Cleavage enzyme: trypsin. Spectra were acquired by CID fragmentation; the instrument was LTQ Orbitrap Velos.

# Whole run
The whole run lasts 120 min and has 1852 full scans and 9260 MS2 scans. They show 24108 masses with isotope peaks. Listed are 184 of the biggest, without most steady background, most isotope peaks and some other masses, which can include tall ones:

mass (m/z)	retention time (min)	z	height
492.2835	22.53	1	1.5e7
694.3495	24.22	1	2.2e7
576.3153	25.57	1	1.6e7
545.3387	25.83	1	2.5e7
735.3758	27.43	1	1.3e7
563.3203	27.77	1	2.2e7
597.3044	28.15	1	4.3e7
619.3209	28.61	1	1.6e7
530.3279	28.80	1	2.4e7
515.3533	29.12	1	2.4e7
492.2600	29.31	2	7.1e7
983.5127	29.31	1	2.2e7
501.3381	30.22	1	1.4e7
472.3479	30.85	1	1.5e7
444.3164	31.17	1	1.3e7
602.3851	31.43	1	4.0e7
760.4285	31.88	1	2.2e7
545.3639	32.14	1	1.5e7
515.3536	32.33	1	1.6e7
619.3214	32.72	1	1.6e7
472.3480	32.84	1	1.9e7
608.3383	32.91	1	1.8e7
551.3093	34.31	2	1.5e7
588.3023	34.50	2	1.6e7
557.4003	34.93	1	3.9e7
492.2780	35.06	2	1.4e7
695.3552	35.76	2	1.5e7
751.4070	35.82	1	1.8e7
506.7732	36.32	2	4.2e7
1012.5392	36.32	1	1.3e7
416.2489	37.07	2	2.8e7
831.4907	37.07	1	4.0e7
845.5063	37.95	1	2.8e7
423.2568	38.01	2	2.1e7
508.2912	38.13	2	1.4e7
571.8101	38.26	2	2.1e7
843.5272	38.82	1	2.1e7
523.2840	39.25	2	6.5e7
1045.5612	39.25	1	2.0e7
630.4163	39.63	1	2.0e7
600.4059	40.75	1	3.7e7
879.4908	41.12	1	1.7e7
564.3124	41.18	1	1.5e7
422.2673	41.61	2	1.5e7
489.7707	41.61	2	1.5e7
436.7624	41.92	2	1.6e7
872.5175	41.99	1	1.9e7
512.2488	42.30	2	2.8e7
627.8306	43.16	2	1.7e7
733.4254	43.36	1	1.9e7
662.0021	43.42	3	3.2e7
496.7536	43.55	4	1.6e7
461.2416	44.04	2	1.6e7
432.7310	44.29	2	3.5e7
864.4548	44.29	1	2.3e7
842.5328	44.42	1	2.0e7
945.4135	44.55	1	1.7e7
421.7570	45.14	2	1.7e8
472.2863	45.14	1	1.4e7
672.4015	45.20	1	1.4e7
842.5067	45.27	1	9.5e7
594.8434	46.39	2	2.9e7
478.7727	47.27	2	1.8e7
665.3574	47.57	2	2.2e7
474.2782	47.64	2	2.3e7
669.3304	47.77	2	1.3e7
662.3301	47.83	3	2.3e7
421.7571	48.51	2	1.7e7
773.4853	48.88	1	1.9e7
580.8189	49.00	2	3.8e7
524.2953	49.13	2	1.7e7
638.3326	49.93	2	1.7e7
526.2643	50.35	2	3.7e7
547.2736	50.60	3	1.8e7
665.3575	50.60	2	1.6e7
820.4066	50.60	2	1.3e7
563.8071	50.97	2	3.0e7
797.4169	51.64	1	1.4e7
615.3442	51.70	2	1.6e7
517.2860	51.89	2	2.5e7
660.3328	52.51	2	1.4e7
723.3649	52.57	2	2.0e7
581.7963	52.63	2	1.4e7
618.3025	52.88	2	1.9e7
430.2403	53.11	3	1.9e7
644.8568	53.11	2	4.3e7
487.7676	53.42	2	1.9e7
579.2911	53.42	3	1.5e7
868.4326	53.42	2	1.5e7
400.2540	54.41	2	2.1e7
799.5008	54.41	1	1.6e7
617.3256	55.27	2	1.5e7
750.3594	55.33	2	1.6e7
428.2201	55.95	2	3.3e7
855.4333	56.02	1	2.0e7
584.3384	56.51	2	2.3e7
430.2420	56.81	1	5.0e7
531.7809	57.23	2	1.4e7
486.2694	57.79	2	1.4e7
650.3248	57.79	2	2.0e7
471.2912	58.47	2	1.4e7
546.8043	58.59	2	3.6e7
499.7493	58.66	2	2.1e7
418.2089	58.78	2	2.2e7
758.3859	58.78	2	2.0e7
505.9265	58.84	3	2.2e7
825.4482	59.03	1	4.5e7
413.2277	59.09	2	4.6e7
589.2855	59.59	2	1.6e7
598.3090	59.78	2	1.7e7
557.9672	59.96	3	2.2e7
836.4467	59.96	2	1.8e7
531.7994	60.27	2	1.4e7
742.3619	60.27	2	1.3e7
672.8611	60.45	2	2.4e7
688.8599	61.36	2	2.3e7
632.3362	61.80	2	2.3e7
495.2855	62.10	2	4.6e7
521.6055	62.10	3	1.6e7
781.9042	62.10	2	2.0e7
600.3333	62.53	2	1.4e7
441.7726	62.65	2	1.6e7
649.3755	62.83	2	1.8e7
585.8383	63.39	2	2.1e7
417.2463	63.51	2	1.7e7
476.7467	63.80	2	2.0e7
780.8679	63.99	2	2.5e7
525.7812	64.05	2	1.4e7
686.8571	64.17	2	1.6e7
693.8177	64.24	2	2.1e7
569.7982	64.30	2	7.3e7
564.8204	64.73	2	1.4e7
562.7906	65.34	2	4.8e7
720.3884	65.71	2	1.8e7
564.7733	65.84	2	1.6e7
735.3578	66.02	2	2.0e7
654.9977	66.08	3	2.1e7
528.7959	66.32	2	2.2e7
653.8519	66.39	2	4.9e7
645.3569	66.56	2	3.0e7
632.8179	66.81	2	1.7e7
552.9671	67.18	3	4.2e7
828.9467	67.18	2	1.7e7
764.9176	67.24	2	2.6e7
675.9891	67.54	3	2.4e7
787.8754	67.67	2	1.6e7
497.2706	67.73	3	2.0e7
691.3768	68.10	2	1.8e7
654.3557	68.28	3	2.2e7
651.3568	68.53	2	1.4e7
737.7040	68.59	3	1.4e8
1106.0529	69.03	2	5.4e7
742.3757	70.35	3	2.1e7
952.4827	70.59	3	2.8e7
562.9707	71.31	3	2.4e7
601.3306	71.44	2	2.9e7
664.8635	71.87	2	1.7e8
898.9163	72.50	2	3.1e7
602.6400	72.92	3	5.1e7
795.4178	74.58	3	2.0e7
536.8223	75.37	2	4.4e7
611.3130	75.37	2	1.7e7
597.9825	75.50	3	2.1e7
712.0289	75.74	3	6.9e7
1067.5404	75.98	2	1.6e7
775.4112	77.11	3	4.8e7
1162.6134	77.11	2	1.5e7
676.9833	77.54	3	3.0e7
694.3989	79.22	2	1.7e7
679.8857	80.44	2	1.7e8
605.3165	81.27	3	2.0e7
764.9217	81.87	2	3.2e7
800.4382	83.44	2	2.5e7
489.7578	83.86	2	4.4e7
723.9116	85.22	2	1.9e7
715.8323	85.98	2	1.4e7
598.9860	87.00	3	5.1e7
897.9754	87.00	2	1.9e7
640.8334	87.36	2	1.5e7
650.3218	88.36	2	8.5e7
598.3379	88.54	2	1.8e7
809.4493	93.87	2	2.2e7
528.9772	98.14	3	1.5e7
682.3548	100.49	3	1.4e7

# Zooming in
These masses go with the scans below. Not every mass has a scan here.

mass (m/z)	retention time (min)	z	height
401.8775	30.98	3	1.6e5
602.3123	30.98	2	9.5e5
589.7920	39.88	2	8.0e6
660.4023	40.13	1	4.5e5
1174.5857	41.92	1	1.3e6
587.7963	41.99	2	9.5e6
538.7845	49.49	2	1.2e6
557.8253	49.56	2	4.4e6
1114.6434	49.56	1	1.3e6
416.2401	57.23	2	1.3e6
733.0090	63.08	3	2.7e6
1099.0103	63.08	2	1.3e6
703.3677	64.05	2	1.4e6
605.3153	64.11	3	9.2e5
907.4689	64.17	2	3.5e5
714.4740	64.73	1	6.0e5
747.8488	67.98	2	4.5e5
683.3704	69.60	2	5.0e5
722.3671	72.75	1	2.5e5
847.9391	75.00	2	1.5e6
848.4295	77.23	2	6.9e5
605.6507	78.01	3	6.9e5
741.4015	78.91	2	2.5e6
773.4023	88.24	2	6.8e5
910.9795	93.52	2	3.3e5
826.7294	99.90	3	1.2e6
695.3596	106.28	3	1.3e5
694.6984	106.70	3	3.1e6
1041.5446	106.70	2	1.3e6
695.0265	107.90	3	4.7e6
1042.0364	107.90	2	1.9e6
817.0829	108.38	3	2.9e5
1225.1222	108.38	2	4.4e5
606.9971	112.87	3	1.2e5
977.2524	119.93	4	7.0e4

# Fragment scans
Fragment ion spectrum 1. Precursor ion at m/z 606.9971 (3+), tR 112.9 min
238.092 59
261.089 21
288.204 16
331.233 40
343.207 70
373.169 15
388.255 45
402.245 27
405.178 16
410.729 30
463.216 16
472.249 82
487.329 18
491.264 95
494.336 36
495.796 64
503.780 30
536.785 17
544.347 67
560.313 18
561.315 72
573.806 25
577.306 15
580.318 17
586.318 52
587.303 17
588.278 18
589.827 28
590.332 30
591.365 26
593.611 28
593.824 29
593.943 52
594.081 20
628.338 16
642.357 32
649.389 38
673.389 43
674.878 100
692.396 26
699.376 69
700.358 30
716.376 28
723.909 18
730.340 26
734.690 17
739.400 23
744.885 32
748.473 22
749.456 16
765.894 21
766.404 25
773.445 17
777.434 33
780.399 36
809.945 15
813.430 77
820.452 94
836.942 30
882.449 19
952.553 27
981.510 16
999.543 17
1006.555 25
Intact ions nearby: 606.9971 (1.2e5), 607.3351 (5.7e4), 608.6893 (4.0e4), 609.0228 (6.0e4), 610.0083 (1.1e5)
Best match: SGEVVDLISVFEGVGALK, 99%
Labelled peaks:
mz,ion
331.233,y3
373.169,b4
388.255,y4
410.729,y8++
463.216,internal-SVFE
472.249,b5
487.329,y5
503.780,y10++
544.347,y6
560.313,y11++
673.389,y7
700.358,b7
723.909,y14++
773.445,y15++
813.430,b8
820.452,y8
882.449,b9-H2O
981.510,b10-H2O
999.543,b10
1006.555,y10

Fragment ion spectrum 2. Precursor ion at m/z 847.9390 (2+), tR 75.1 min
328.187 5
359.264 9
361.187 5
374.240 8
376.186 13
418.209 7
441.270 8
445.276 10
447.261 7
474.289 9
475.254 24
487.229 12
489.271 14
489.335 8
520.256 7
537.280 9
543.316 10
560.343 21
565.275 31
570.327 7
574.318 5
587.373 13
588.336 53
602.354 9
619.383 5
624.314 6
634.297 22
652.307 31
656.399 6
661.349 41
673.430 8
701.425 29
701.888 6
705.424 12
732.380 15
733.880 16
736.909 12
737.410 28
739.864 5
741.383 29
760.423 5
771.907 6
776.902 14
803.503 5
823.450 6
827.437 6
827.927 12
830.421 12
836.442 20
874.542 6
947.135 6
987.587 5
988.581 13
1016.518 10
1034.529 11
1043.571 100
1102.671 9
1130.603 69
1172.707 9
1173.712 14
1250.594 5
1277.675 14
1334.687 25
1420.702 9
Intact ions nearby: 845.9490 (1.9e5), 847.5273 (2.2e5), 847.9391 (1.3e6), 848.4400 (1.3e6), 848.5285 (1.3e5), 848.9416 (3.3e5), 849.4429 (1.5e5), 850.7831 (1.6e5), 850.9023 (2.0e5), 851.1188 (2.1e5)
Best match: AAAFGFSPVSVSEAVQK, 99%
Labelled peaks:
mz,ion
361.187,b4
374.240,y3
418.209,b5
445.276,y4
537.280,a6
565.275,b6
574.318,y5
624.314,a7
634.297,b7-H2O
652.307,b7
661.349,y6
732.380,y14-H2O++
741.383,y14++
760.423,y7
776.902,y15++
830.421,b9-H2O
1016.518,b11-H2O
1034.529,b11
1043.571,y10
1130.603,y11
1250.594,b13
1277.675,y12
1334.687,y13
1420.702,b15

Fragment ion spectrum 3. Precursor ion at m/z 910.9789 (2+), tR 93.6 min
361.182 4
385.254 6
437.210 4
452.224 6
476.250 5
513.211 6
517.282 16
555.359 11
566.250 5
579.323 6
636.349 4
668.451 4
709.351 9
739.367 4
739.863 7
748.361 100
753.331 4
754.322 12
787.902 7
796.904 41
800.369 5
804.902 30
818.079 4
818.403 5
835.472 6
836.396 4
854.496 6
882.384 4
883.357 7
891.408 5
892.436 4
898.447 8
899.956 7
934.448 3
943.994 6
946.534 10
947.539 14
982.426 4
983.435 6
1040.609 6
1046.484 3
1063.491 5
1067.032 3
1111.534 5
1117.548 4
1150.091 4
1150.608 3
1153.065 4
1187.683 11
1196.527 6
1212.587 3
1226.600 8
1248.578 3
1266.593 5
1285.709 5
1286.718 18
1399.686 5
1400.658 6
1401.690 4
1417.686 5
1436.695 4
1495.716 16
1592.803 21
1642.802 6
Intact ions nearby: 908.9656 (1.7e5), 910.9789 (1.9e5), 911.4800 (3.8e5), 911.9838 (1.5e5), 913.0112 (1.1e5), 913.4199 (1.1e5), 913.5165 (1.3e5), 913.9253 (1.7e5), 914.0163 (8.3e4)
Best match: YGNEAVFSVDALGLRPL, 60%
Labelled peaks:
mz,ion
385.254,y3
555.359,y5
668.451,y6
787.902,b15-H2O++
796.904,b15++
854.496,y8
1040.609,y10
1187.683,y11
1248.578,b12-H2O
1266.593,b12
1436.695,b14
1592.803,b15

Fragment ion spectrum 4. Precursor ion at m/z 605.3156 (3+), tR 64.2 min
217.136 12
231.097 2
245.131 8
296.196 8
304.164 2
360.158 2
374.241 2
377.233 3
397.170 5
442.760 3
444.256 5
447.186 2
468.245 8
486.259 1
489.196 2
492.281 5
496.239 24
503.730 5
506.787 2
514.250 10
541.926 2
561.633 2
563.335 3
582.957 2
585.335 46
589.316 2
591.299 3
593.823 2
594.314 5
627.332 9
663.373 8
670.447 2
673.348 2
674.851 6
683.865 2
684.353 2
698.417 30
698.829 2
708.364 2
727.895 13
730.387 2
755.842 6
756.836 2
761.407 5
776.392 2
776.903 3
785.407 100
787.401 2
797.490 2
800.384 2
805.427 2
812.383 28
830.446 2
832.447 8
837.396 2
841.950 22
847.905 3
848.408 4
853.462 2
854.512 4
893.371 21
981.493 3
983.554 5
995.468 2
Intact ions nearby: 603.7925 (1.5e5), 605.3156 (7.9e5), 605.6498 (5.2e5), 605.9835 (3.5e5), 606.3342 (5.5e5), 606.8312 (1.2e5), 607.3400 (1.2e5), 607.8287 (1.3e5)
Best match: MLDEEAIQGIKPDLNK, 95%
Labelled peaks:
mz,ion
217.136,a2
245.131,b2
360.158,b3
374.241,y3
442.760,y8++
489.196,b4
506.787,y9++
561.633,y15+++
563.335,y10++
663.373,y12++
727.895,y13++
785.407,y14++
841.950,y15++

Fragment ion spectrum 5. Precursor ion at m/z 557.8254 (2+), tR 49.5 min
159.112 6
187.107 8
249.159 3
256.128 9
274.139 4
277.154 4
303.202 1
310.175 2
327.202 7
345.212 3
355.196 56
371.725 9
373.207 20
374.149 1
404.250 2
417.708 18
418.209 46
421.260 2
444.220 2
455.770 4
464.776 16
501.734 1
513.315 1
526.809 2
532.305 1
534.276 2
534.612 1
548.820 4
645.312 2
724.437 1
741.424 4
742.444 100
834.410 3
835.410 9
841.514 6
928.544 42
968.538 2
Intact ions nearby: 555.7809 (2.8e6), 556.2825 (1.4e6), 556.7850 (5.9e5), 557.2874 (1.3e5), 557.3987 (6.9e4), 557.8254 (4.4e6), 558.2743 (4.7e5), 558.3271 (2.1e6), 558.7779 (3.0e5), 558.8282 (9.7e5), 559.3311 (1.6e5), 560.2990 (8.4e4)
Best match: SVSVPLQTGVK, 99%
Labelled peaks:
mz,ion
159.112,a2
187.107,b2
256.128,b3-H2O
274.139,b3
303.202,y3
345.212,a4
355.196,b4-H2O
371.725,y7++
373.207,b4
404.250,y4
421.260,y8++
455.770,y9-H2O++
464.776,y9++
532.305,y5
548.820,precursor-H2O++
724.437,y7-H2O
742.444,y7
841.514,y8
928.544,y9
968.538,b10

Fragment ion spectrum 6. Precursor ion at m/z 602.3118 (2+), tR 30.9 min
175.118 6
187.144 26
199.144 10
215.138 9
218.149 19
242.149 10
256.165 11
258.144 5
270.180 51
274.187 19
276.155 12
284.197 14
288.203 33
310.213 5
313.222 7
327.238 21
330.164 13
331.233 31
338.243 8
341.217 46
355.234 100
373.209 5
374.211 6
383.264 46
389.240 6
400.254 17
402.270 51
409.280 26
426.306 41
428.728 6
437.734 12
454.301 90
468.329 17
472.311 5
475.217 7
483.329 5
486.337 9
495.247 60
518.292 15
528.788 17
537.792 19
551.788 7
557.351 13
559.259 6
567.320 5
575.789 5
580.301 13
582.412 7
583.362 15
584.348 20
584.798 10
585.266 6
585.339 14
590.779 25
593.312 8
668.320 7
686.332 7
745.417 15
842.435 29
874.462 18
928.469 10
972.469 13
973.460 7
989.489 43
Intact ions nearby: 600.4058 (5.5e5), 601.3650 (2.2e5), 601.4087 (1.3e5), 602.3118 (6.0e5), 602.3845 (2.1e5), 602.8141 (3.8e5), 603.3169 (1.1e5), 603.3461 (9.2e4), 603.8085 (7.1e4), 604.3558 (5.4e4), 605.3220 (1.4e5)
Best match: TIDENINKKE, 99%
Labelled peaks:
mz,ion
187.144,a2
215.138,b2
258.144,y2-H2O
276.155,y2
330.164,b3
373.209,y6++
428.728,y7-H2O++
437.734,y7++
495.247,y8++
518.292,y4
528.788,b9++
551.788,y9++
593.312,precursor-H2O++
668.320,b6-H2O
686.332,b6
745.417,y6
874.462,y7
928.469,b8
972.469,y8-NH3
989.489,y8

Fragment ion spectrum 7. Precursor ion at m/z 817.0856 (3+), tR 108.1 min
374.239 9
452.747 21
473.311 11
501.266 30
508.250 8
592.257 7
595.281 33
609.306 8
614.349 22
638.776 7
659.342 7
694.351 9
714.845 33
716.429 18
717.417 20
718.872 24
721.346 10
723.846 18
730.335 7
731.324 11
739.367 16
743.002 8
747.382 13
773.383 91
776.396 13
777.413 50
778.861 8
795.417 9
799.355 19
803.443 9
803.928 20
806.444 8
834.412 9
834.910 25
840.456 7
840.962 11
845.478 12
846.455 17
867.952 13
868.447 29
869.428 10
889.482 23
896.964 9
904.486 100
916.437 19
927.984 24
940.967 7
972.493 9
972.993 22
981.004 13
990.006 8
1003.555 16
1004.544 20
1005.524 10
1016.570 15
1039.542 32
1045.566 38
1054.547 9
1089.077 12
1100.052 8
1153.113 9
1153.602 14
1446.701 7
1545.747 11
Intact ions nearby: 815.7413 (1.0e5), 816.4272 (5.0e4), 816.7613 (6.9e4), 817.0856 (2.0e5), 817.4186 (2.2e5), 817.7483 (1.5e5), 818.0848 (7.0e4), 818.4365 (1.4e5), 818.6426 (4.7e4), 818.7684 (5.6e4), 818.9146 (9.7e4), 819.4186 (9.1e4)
Best match: EAAAGPMAGILAYTEVPLVSADFR, 90%
Labelled peaks:
mz,ion
452.747,y8++
508.250,y4
595.281,y5
694.351,y6
904.486,y8
1003.555,y9
1446.701,b15
1545.747,b16

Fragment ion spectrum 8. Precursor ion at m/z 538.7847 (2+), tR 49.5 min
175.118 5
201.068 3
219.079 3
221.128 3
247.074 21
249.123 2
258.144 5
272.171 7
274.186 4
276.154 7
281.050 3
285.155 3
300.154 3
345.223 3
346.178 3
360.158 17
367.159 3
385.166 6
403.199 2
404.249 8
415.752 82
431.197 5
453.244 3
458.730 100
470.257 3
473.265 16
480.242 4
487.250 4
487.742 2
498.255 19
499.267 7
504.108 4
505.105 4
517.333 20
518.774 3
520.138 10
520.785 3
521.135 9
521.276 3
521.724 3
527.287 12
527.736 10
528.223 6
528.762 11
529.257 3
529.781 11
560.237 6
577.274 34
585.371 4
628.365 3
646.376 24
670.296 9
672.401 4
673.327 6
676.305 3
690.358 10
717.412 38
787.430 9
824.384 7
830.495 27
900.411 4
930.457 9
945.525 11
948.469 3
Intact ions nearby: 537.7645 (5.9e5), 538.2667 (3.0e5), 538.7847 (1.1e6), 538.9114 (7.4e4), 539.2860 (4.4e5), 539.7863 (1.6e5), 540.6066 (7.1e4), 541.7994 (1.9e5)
Best match: MN[+0.9840]LAELKEK, 99%
Labelled peaks:
mz,ion
219.079,a2
247.074,b2
258.144,y2-H2O
276.154,y2
300.154,internal-N[+0.9840]LA
360.158,b3
403.199,a4
404.249,y3
415.752,y7++
431.197,b4
473.265,y8++
517.333,y4
529.781,precursor-H2O++
560.237,b5
628.365,y5-H2O
646.376,y5
673.327,b6
717.412,y6
830.495,y7
930.457,b8
945.525,y8

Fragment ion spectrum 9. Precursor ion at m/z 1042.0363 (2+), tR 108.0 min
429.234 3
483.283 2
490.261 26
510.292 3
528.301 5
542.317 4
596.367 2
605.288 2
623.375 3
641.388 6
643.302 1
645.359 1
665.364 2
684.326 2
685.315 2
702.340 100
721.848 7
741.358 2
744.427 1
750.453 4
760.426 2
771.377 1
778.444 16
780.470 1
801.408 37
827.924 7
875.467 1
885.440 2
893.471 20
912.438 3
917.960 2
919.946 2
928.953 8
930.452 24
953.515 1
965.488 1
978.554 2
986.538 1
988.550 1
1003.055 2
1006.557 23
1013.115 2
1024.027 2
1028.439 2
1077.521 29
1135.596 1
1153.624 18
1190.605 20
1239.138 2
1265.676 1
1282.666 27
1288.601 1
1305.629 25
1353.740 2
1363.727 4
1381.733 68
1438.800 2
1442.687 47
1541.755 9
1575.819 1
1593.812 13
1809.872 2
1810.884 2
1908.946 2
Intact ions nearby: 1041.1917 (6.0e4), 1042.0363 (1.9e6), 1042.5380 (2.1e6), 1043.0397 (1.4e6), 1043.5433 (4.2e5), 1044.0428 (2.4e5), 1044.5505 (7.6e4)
Best match: LLSDLVHDLFQ[+0.9840]VPDSEVR, 99%
Labelled peaks:
mz,ion
429.234,b4
490.261,y4
542.317,b5
605.288,y5
623.375,b6-H2O
641.388,b6
684.326,y6-H2O
685.315,y6-NH3
702.340,y6
721.848,y12++
750.453,a7
760.426,b7-H2O
771.377,y13++
778.444,b7
801.408,y7
827.924,y14++
875.467,b8-H2O
885.440,y15++
893.471,b8
912.438,y8-H2O
919.946,y16-H2O++
928.953,y16++
930.452,y8
978.554,a9
988.550,b9-H2O
1006.557,b9
1077.521,y9
1153.624,b10
1190.605,y10
1282.666,b11
1288.601,y11-NH3
1305.629,y11
1353.740,a12
1363.727,b12-H2O
1381.733,b12
1442.687,y12
1541.755,y13
1593.812,b14
1809.872,b16
1810.884,b16 M+1
1908.946,b17

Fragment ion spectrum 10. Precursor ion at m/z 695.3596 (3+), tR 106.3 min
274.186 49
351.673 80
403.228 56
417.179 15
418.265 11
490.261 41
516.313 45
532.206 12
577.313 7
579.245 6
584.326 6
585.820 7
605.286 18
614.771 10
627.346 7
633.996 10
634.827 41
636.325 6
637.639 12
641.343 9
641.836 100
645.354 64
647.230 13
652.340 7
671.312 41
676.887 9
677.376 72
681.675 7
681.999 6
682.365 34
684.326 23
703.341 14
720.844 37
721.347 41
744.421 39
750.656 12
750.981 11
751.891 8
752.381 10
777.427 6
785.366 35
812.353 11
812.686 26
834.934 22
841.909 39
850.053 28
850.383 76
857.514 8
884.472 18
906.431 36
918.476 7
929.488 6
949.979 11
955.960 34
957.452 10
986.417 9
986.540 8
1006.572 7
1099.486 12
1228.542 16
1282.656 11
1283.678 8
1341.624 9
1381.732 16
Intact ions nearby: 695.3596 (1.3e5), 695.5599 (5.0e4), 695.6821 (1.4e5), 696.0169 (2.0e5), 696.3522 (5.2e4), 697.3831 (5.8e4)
Best match: LLSDLVHDLFQ[+0.9840]VPDSEVR isolated at M+1, 90%
Labelled peaks:
mz,ion
274.186,y2
351.673,y6++
403.228,y3
490.261,y4
577.313,b10++
605.286,y5
641.836,b11++
682.365,b12-H2O++
684.326,y6-H2O
1282.656,b11
1381.732,b12

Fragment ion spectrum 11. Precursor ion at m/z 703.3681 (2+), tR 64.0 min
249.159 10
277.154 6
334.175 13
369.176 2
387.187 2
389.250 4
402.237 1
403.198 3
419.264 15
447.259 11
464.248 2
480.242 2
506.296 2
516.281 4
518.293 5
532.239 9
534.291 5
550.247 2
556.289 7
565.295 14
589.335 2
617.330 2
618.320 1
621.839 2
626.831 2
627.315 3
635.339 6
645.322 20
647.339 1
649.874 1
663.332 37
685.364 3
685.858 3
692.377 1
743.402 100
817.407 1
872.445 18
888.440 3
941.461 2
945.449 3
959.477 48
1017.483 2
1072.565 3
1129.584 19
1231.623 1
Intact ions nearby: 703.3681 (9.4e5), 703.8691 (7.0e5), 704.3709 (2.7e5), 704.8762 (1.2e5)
Best match: YLGLSEPGAQ[+0.9840]TLR, 99%
Labelled peaks:
mz,ion
249.159,a2
277.154,b2
334.175,b3
387.187,internal-GLSE
389.250,y3
419.264,a4
447.259,b4
480.242,y9++
506.296,a5
516.281,b5-H2O
518.293,y4
534.291,b5
556.289,y11-H2O++
565.295,y11++
621.839,y12++
635.339,a6
645.322,b6-H2O
663.332,b6
743.402,y7
817.407,b8
872.445,y8
888.440,b9
941.461,y9-H2O
959.477,y9
1017.483,b10
1072.565,y10
1129.584,y11
1231.623,b12

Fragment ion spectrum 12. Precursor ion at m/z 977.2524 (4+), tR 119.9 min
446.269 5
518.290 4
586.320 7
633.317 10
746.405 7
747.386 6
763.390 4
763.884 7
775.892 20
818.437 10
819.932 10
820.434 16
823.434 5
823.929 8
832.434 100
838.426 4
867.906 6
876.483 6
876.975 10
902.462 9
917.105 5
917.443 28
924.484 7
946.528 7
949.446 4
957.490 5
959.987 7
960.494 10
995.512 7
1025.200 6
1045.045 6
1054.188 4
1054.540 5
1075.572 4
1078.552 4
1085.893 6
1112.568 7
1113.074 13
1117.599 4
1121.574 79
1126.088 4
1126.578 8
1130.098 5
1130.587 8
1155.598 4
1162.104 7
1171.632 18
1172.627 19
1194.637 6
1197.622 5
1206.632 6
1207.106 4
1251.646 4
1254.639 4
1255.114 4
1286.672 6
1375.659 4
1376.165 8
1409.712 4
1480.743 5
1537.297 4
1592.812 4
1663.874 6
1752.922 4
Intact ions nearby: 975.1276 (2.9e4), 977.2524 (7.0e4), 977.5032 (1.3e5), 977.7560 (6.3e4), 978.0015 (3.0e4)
Best match: unidentified

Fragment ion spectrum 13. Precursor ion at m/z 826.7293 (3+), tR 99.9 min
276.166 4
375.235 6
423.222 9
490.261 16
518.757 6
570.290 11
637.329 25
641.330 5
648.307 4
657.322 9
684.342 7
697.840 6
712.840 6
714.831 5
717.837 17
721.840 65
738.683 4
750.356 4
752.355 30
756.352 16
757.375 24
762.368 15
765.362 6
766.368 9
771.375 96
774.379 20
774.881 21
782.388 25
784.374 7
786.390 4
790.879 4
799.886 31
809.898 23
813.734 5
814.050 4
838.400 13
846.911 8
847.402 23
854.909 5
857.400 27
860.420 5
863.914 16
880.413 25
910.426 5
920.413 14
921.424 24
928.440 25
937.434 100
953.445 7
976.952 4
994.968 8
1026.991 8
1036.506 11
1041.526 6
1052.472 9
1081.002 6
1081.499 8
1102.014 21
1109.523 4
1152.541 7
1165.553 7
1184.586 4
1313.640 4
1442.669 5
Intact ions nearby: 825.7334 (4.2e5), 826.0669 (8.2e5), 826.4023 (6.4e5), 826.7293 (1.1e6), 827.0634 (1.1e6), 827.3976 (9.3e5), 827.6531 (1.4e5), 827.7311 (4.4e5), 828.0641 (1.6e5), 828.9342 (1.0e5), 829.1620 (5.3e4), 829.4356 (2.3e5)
Best match: FGIGELTDHTLEEVGQDFDVTR, 99%
Labelled peaks:
mz,ion
276.166,y2
375.235,y3
490.261,y4
518.757,y9++
637.329,y5
648.307,b12-H2O++
657.322,b12++
712.840,b13-H2O++
721.840,b13++
752.355,y6
762.368,b14-H2O++
771.375,b14++
790.879,b15-H2O++
799.886,b15++
854.909,b16-H2O++
863.914,b16++
880.413,y7
920.413,y8-NH3
921.424,b17++
937.434,y8
994.968,b18++
1036.506,y9
1052.472,b19++
1081.002,y19++
1081.499,y19++ M+1
1102.014,b20++
1152.541,b21++
1165.553,y10
1184.586,b11
1313.640,b12
1442.669,b13

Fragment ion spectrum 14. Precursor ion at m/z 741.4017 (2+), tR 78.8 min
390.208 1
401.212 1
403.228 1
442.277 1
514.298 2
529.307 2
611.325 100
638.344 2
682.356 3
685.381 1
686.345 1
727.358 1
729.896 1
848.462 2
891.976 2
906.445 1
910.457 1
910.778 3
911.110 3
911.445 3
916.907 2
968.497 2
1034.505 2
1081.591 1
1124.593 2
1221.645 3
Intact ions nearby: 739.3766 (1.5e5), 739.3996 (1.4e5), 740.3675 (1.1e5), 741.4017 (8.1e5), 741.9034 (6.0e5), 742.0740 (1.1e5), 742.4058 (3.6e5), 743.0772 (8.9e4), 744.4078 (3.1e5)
Best match: FLPPVLEGDLPER, 90%
Labelled peaks:
mz,ion
401.212,y3
514.298,y4
611.325,y11++
686.345,y6
910.457,y8-H2O
911.445,y8-NH3
1081.591,b10
1124.593,y10
1221.645,y11

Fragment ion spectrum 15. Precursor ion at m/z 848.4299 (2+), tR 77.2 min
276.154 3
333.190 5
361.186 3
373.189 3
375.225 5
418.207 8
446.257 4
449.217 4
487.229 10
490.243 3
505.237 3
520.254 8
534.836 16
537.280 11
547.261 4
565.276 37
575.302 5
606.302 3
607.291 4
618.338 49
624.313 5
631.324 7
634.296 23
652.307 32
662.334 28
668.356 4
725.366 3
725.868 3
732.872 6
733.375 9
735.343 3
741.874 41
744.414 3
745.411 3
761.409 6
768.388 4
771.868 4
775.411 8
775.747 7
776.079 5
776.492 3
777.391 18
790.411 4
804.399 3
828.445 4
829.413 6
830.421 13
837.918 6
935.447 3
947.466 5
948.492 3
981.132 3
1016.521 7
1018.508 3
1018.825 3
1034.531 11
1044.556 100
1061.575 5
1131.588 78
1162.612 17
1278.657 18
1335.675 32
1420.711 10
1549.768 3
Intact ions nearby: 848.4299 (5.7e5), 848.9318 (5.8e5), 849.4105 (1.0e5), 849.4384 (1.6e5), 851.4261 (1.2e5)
Compared with scan 2, the neutral mass is about 0.98 Da heavier. Shared peaks include that scan's b4, b5, b6, b7, b11 and b15. Moved by the same mass: scan 2's y3 to 375.225, y4 to 446.257, y5 to 575.302, y6 to 662.334, y7 to 761.409.
Best match: AAAFGFSPVSVSEAVQ[+0.9840]K, 99%
Labelled peaks:
mz,ion
276.154,y2
333.190,a4
361.186,b4
375.225,y3
418.207,b5
446.257,y4
537.280,a6
547.261,b6-H2O
565.276,b6
575.302,y5
624.313,a7
631.324,y12-NH3++
634.296,b7-H2O
652.307,b7
662.334,y6
732.872,y14-H2O++
733.375,y14-NH3++
741.874,y14++
761.409,y7
768.388,y15-H2O++
777.391,y15++
804.399,y16-NH3++
830.421,b9-H2O
935.447,b10
1016.521,b11-H2O
1034.531,b11
1044.556,y10
1131.588,y11
1278.657,y12
1335.675,y13
1420.711,b15
1549.768,b16

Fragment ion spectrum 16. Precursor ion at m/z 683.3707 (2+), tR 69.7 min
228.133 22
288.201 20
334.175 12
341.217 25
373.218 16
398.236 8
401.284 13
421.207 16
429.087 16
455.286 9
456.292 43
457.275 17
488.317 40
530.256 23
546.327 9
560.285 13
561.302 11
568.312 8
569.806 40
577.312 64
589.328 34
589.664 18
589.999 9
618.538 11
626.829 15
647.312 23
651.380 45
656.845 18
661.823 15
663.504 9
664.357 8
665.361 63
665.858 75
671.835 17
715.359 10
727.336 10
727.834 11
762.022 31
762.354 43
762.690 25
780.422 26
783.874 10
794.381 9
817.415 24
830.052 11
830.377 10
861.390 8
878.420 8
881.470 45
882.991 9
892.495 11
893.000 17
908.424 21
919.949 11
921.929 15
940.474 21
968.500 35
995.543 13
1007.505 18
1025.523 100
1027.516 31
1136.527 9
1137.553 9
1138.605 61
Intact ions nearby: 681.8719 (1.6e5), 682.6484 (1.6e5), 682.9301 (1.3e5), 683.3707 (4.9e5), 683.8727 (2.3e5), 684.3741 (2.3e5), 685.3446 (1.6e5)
Best match: INLGSTEYSILR, 99%
Labelled peaks:
mz,ion
228.133,b2
288.201,y2
341.217,b3
398.236,b4
401.284,y3
488.317,y4
568.312,b6-H2O
569.806,y10++
626.829,y11++
651.380,y5
715.359,b7
780.422,y6
861.390,b8-NH3
878.420,b8
881.470,y7
968.500,y8
1007.505,y9-H2O
1025.523,y9
1138.605,y10

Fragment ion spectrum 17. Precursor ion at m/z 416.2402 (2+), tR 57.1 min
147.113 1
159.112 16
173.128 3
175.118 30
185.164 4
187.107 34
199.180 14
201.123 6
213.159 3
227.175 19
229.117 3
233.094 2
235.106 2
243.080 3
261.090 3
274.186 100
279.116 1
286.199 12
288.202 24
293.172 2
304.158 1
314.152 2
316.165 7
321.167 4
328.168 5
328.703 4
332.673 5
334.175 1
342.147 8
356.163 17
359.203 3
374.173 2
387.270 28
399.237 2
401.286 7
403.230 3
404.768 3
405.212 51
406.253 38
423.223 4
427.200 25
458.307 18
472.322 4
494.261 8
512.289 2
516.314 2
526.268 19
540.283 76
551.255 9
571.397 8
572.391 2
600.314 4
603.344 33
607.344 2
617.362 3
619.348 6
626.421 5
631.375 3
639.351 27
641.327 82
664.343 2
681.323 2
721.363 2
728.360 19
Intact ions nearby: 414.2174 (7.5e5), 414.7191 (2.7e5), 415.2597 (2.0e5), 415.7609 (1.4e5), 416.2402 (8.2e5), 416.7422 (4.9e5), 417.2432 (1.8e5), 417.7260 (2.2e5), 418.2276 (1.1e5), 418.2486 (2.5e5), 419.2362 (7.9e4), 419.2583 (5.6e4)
Best match: EMIALVR, 60%
Labelled peaks:
mz,ion
175.118,y1
185.164,internal-LV-CO
213.159,internal-LV
233.094,a2
243.080,b2-H2O
261.090,b2
274.186,y2
286.199,y5++
356.163,b3-H2O
374.173,b3
387.270,y3
427.200,b4-H2O
458.307,y4
540.283,b5-H2O
571.397,y5
639.351,b6-H2O

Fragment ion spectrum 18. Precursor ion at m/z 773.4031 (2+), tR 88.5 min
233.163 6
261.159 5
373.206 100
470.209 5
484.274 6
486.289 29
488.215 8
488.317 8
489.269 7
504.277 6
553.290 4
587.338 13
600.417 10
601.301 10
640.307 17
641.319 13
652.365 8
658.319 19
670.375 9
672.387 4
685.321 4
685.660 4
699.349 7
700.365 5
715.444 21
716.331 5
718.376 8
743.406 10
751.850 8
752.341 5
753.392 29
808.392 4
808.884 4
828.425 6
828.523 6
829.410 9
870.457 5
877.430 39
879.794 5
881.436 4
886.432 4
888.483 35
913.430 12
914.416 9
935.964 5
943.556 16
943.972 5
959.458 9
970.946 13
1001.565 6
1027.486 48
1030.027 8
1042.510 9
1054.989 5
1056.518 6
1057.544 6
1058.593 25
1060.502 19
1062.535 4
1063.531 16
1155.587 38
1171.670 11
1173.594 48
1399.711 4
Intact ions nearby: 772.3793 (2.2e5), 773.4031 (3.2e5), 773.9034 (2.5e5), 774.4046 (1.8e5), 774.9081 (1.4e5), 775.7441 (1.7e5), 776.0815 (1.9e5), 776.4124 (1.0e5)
Best match: GMGELGILGMTIPEK, 99%
Labelled peaks:
mz,ion
373.206,y3
470.209,b5-H2O
486.289,y4
488.215,b5
587.338,y5
640.307,b7-H2O
658.319,b7
700.365,y6-H2O
718.376,y6
753.392,b8-H2O
828.425,b9
888.483,y8
959.458,b10
1001.565,y9
1042.510,b11-H2O
1058.593,y10
1060.502,b11
1155.587,b12-H2O
1171.670,y11
1173.594,b12

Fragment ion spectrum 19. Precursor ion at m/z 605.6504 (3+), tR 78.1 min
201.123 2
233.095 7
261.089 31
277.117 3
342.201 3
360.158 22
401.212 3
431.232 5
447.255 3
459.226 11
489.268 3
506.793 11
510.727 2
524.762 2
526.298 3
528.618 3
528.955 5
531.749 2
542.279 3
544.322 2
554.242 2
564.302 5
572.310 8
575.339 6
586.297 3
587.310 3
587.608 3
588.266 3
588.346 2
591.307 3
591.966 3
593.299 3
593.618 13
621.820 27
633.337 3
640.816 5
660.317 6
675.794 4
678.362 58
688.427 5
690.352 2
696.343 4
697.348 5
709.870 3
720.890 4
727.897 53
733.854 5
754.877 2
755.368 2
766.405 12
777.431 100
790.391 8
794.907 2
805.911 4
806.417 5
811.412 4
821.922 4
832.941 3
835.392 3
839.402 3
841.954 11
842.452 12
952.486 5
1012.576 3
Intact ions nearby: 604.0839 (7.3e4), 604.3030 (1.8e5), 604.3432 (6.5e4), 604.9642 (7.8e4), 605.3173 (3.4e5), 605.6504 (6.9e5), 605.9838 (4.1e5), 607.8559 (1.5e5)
Best match: not identified

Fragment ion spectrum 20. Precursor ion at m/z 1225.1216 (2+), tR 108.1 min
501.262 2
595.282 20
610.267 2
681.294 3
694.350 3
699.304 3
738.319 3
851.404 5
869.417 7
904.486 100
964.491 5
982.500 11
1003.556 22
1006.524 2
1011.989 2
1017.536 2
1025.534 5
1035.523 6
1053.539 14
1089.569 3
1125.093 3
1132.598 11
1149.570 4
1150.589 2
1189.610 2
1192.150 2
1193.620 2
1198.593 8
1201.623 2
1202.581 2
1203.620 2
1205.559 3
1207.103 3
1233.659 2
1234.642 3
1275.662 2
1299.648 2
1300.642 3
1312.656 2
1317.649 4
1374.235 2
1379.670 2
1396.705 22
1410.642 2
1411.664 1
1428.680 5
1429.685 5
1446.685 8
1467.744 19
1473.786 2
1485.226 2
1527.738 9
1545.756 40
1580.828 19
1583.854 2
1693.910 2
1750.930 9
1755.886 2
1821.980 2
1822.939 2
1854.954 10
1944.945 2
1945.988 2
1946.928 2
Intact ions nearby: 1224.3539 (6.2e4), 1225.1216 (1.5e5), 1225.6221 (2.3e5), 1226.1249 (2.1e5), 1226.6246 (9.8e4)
Same neutral mass as scan 7, at another charge and at about the same time. Recurring here: scan 7's b15, b16, y5, y6, y8 and y9.
Best match: EAAAGPMAGILAYTEVPLVSADFR, 99%
Labelled peaks:
mz,ion
595.282,y5
610.267,b7-H2O
681.294,b8-H2O
694.350,y6
699.304,b8
738.319,b9-H2O
851.404,b10-H2O
869.417,b10
904.486,y8
964.491,b11-H2O
982.500,b11
1003.556,y9
1025.534,y19++
1035.523,b12-H2O
1053.539,b12
1089.569,y21++
1125.093,y22++
1132.598,y10
1198.593,b13-H2O
1299.648,b14-H2O
1300.642,b14-H2O M+1
1317.649,b14
1379.670,y12-NH3
1396.705,y12
1428.680,b15-H2O
1429.685,b15-H2O M+1
1446.685,b15
1467.744,y13
1527.738,b16-H2O
1545.756,b16
1580.828,y14
1693.910,y15
1750.930,y16
1755.886,b18
1821.980,y17
1854.954,b19

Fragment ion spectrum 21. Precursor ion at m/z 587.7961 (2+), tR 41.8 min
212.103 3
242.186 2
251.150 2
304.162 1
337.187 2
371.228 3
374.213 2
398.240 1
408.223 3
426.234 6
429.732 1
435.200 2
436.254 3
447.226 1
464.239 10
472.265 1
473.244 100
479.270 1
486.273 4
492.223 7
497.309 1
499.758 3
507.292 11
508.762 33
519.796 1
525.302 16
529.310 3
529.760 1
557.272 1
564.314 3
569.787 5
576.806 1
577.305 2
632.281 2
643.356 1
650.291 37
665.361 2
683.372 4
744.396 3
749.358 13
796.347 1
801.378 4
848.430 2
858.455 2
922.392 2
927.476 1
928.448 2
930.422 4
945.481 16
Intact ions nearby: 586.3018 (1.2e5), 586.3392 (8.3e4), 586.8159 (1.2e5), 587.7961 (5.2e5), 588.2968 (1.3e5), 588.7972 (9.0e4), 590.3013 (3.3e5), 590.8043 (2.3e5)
Best match: ASAPVVGTGMER, 99%
Labelled peaks:
mz,ion
212.103,b3-H2O
304.162,y2
398.240,a5
408.223,b5-H2O
426.234,b5
435.200,y3
464.239,y9-H2O++
473.244,y9++
492.223,y4
497.309,a6
499.758,y10-H2O++
507.292,b6-H2O
508.762,y10++
525.302,b6
564.314,b7-H2O
632.281,y6-H2O
650.291,y6
665.361,b8-H2O
683.372,b8
749.358,y7
848.430,y8
927.476,y9-H2O
928.448,y9-NH3
945.481,y9

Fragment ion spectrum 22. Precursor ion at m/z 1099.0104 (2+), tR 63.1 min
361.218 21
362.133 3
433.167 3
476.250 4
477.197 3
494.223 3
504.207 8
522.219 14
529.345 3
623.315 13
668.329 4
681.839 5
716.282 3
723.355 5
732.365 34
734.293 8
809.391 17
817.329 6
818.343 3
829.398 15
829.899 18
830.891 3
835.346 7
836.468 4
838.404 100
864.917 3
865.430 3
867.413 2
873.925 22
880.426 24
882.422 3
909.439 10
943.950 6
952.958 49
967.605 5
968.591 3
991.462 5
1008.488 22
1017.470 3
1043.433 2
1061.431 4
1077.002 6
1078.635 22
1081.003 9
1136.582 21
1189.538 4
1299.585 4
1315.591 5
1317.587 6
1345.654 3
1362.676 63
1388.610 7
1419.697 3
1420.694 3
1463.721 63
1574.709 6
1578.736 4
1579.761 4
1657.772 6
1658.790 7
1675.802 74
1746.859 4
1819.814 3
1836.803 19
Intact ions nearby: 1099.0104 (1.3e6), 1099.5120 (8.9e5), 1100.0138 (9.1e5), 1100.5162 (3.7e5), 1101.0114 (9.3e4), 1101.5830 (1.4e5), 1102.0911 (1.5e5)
Best match: YESAAPDTPEKQAWFDSVR, 99%
Labelled peaks:
mz,ion
361.218,y3
362.133,b3-H2O
433.167,b4-H2O
476.250,y4
494.223,a5
504.207,b5-H2O
522.219,b5
623.315,y5
681.839,y11++
716.282,b7-H2O
723.355,y12-H2O++
732.365,y12++
734.293,b7
809.391,y6
817.329,b8-H2O
829.398,y14-H2O++
829.899,y14-NH3++
835.346,b8
838.404,y14++
864.917,y15-H2O++
873.925,y15++
880.426,y7
909.439,y16++
943.950,y17-H2O++
952.958,y17++
991.462,y8-NH3
1008.488,y8
1017.470,y18++
1043.433,b10-H2O
1061.431,b10
1136.582,y9
1189.538,b11
1299.585,b12-H2O
1317.587,b12
1345.654,y11-NH3
1362.676,y11
1388.610,b13
1463.721,y12
1574.709,b14
1578.736,y13
1657.772,y14-H2O
1658.790,y14-NH3
1675.802,y14
1746.859,y15
1836.803,b16

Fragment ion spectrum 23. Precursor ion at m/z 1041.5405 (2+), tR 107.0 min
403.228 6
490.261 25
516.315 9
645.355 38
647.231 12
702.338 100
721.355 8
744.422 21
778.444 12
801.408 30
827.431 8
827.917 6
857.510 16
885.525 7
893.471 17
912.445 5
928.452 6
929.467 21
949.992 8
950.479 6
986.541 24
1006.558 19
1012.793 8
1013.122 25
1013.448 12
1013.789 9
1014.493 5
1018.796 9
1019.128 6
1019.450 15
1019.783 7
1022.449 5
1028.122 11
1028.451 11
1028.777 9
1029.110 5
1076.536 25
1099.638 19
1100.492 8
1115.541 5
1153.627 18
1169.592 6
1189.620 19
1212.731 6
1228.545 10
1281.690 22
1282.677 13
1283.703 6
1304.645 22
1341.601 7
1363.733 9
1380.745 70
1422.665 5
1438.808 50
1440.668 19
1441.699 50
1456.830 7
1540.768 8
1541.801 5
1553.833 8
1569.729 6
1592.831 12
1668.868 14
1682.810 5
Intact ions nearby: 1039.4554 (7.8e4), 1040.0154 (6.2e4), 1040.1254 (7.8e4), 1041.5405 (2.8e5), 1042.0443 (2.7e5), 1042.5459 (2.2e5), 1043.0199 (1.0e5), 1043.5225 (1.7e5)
Against scan 9, the neutral mass is about 0.99 Da lighter. Shared peaks include that scan's b7, b8, b9, b10, y4, y6 and y7. Moved by the same mass: that scan's b11 to 1281.690, b12 to 1380.745, b14 to 1592.831, y8 to 929.467, y9 to 1076.536.
Best match: LLSDLVHDLFQVPDSEVR, 99%
Labelled peaks:
mz,ion
403.228,y3
490.261,y4
702.338,y6
721.355,y12++
778.444,b7
801.408,y7
827.431,y14++
893.471,b8
912.445,y8-NH3
928.452,y16++
929.467,y8
1006.558,b9
1076.536,y9
1153.627,b10
1189.620,y10
1281.690,b11
1304.645,y11
1363.733,b12-NH3
1380.745,b12
1441.699,y12
1540.768,y13
1592.831,b14

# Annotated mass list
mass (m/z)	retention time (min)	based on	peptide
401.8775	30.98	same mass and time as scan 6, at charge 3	TIDENINKKE
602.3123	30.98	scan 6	TIDENINKKE
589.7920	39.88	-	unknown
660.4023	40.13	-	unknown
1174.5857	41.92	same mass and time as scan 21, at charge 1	ASAPVVGTGMER
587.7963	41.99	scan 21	ASAPVVGTGMER
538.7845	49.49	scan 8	MN[+0.9840]LAELKEK
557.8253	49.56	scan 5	SVSVPLQTGVK
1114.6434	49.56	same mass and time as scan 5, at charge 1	SVSVPLQTGVK
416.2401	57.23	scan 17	EMIALVR (uncertain)
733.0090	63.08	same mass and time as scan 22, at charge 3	YESAAPDTPEKQAWFDSVR
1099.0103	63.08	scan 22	YESAAPDTPEKQAWFDSVR
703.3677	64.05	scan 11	YLGLSEPGAQ[+0.9840]TLR
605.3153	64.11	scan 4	MLDEEAIQGIKPDLNK
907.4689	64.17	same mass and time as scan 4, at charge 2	MLDEEAIQGIKPDLNK
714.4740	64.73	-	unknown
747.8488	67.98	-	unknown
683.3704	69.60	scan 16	INLGSTEYSILR
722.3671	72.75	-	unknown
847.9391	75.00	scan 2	AAAFGFSPVSVSEAVQK
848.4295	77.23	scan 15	AAAFGFSPVSVSEAVQ[+0.9840]K
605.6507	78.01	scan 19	unknown
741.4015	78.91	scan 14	FLPPVLEGDLPER
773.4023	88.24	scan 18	GMGELGILGMTIPEK
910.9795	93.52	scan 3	YGNEAVFSVDALGLRPL (uncertain)
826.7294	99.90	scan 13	FGIGELTDHTLEEVGQDFDVTR
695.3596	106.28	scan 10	LLSDLVHDLFQ[+0.9840]VPDSEVR isolated at M+1
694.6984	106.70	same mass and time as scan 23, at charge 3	LLSDLVHDLFQVPDSEVR
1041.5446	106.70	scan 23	LLSDLVHDLFQVPDSEVR
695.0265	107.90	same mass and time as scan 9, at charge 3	LLSDLVHDLFQ[+0.9840]VPDSEVR
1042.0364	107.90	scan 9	LLSDLVHDLFQ[+0.9840]VPDSEVR
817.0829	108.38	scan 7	EAAAGPMAGILAYTEVPLVSADFR
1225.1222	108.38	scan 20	EAAAGPMAGILAYTEVPLVSADFR
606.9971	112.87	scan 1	SGEVVDLISVFEGVGALK
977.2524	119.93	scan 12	unknown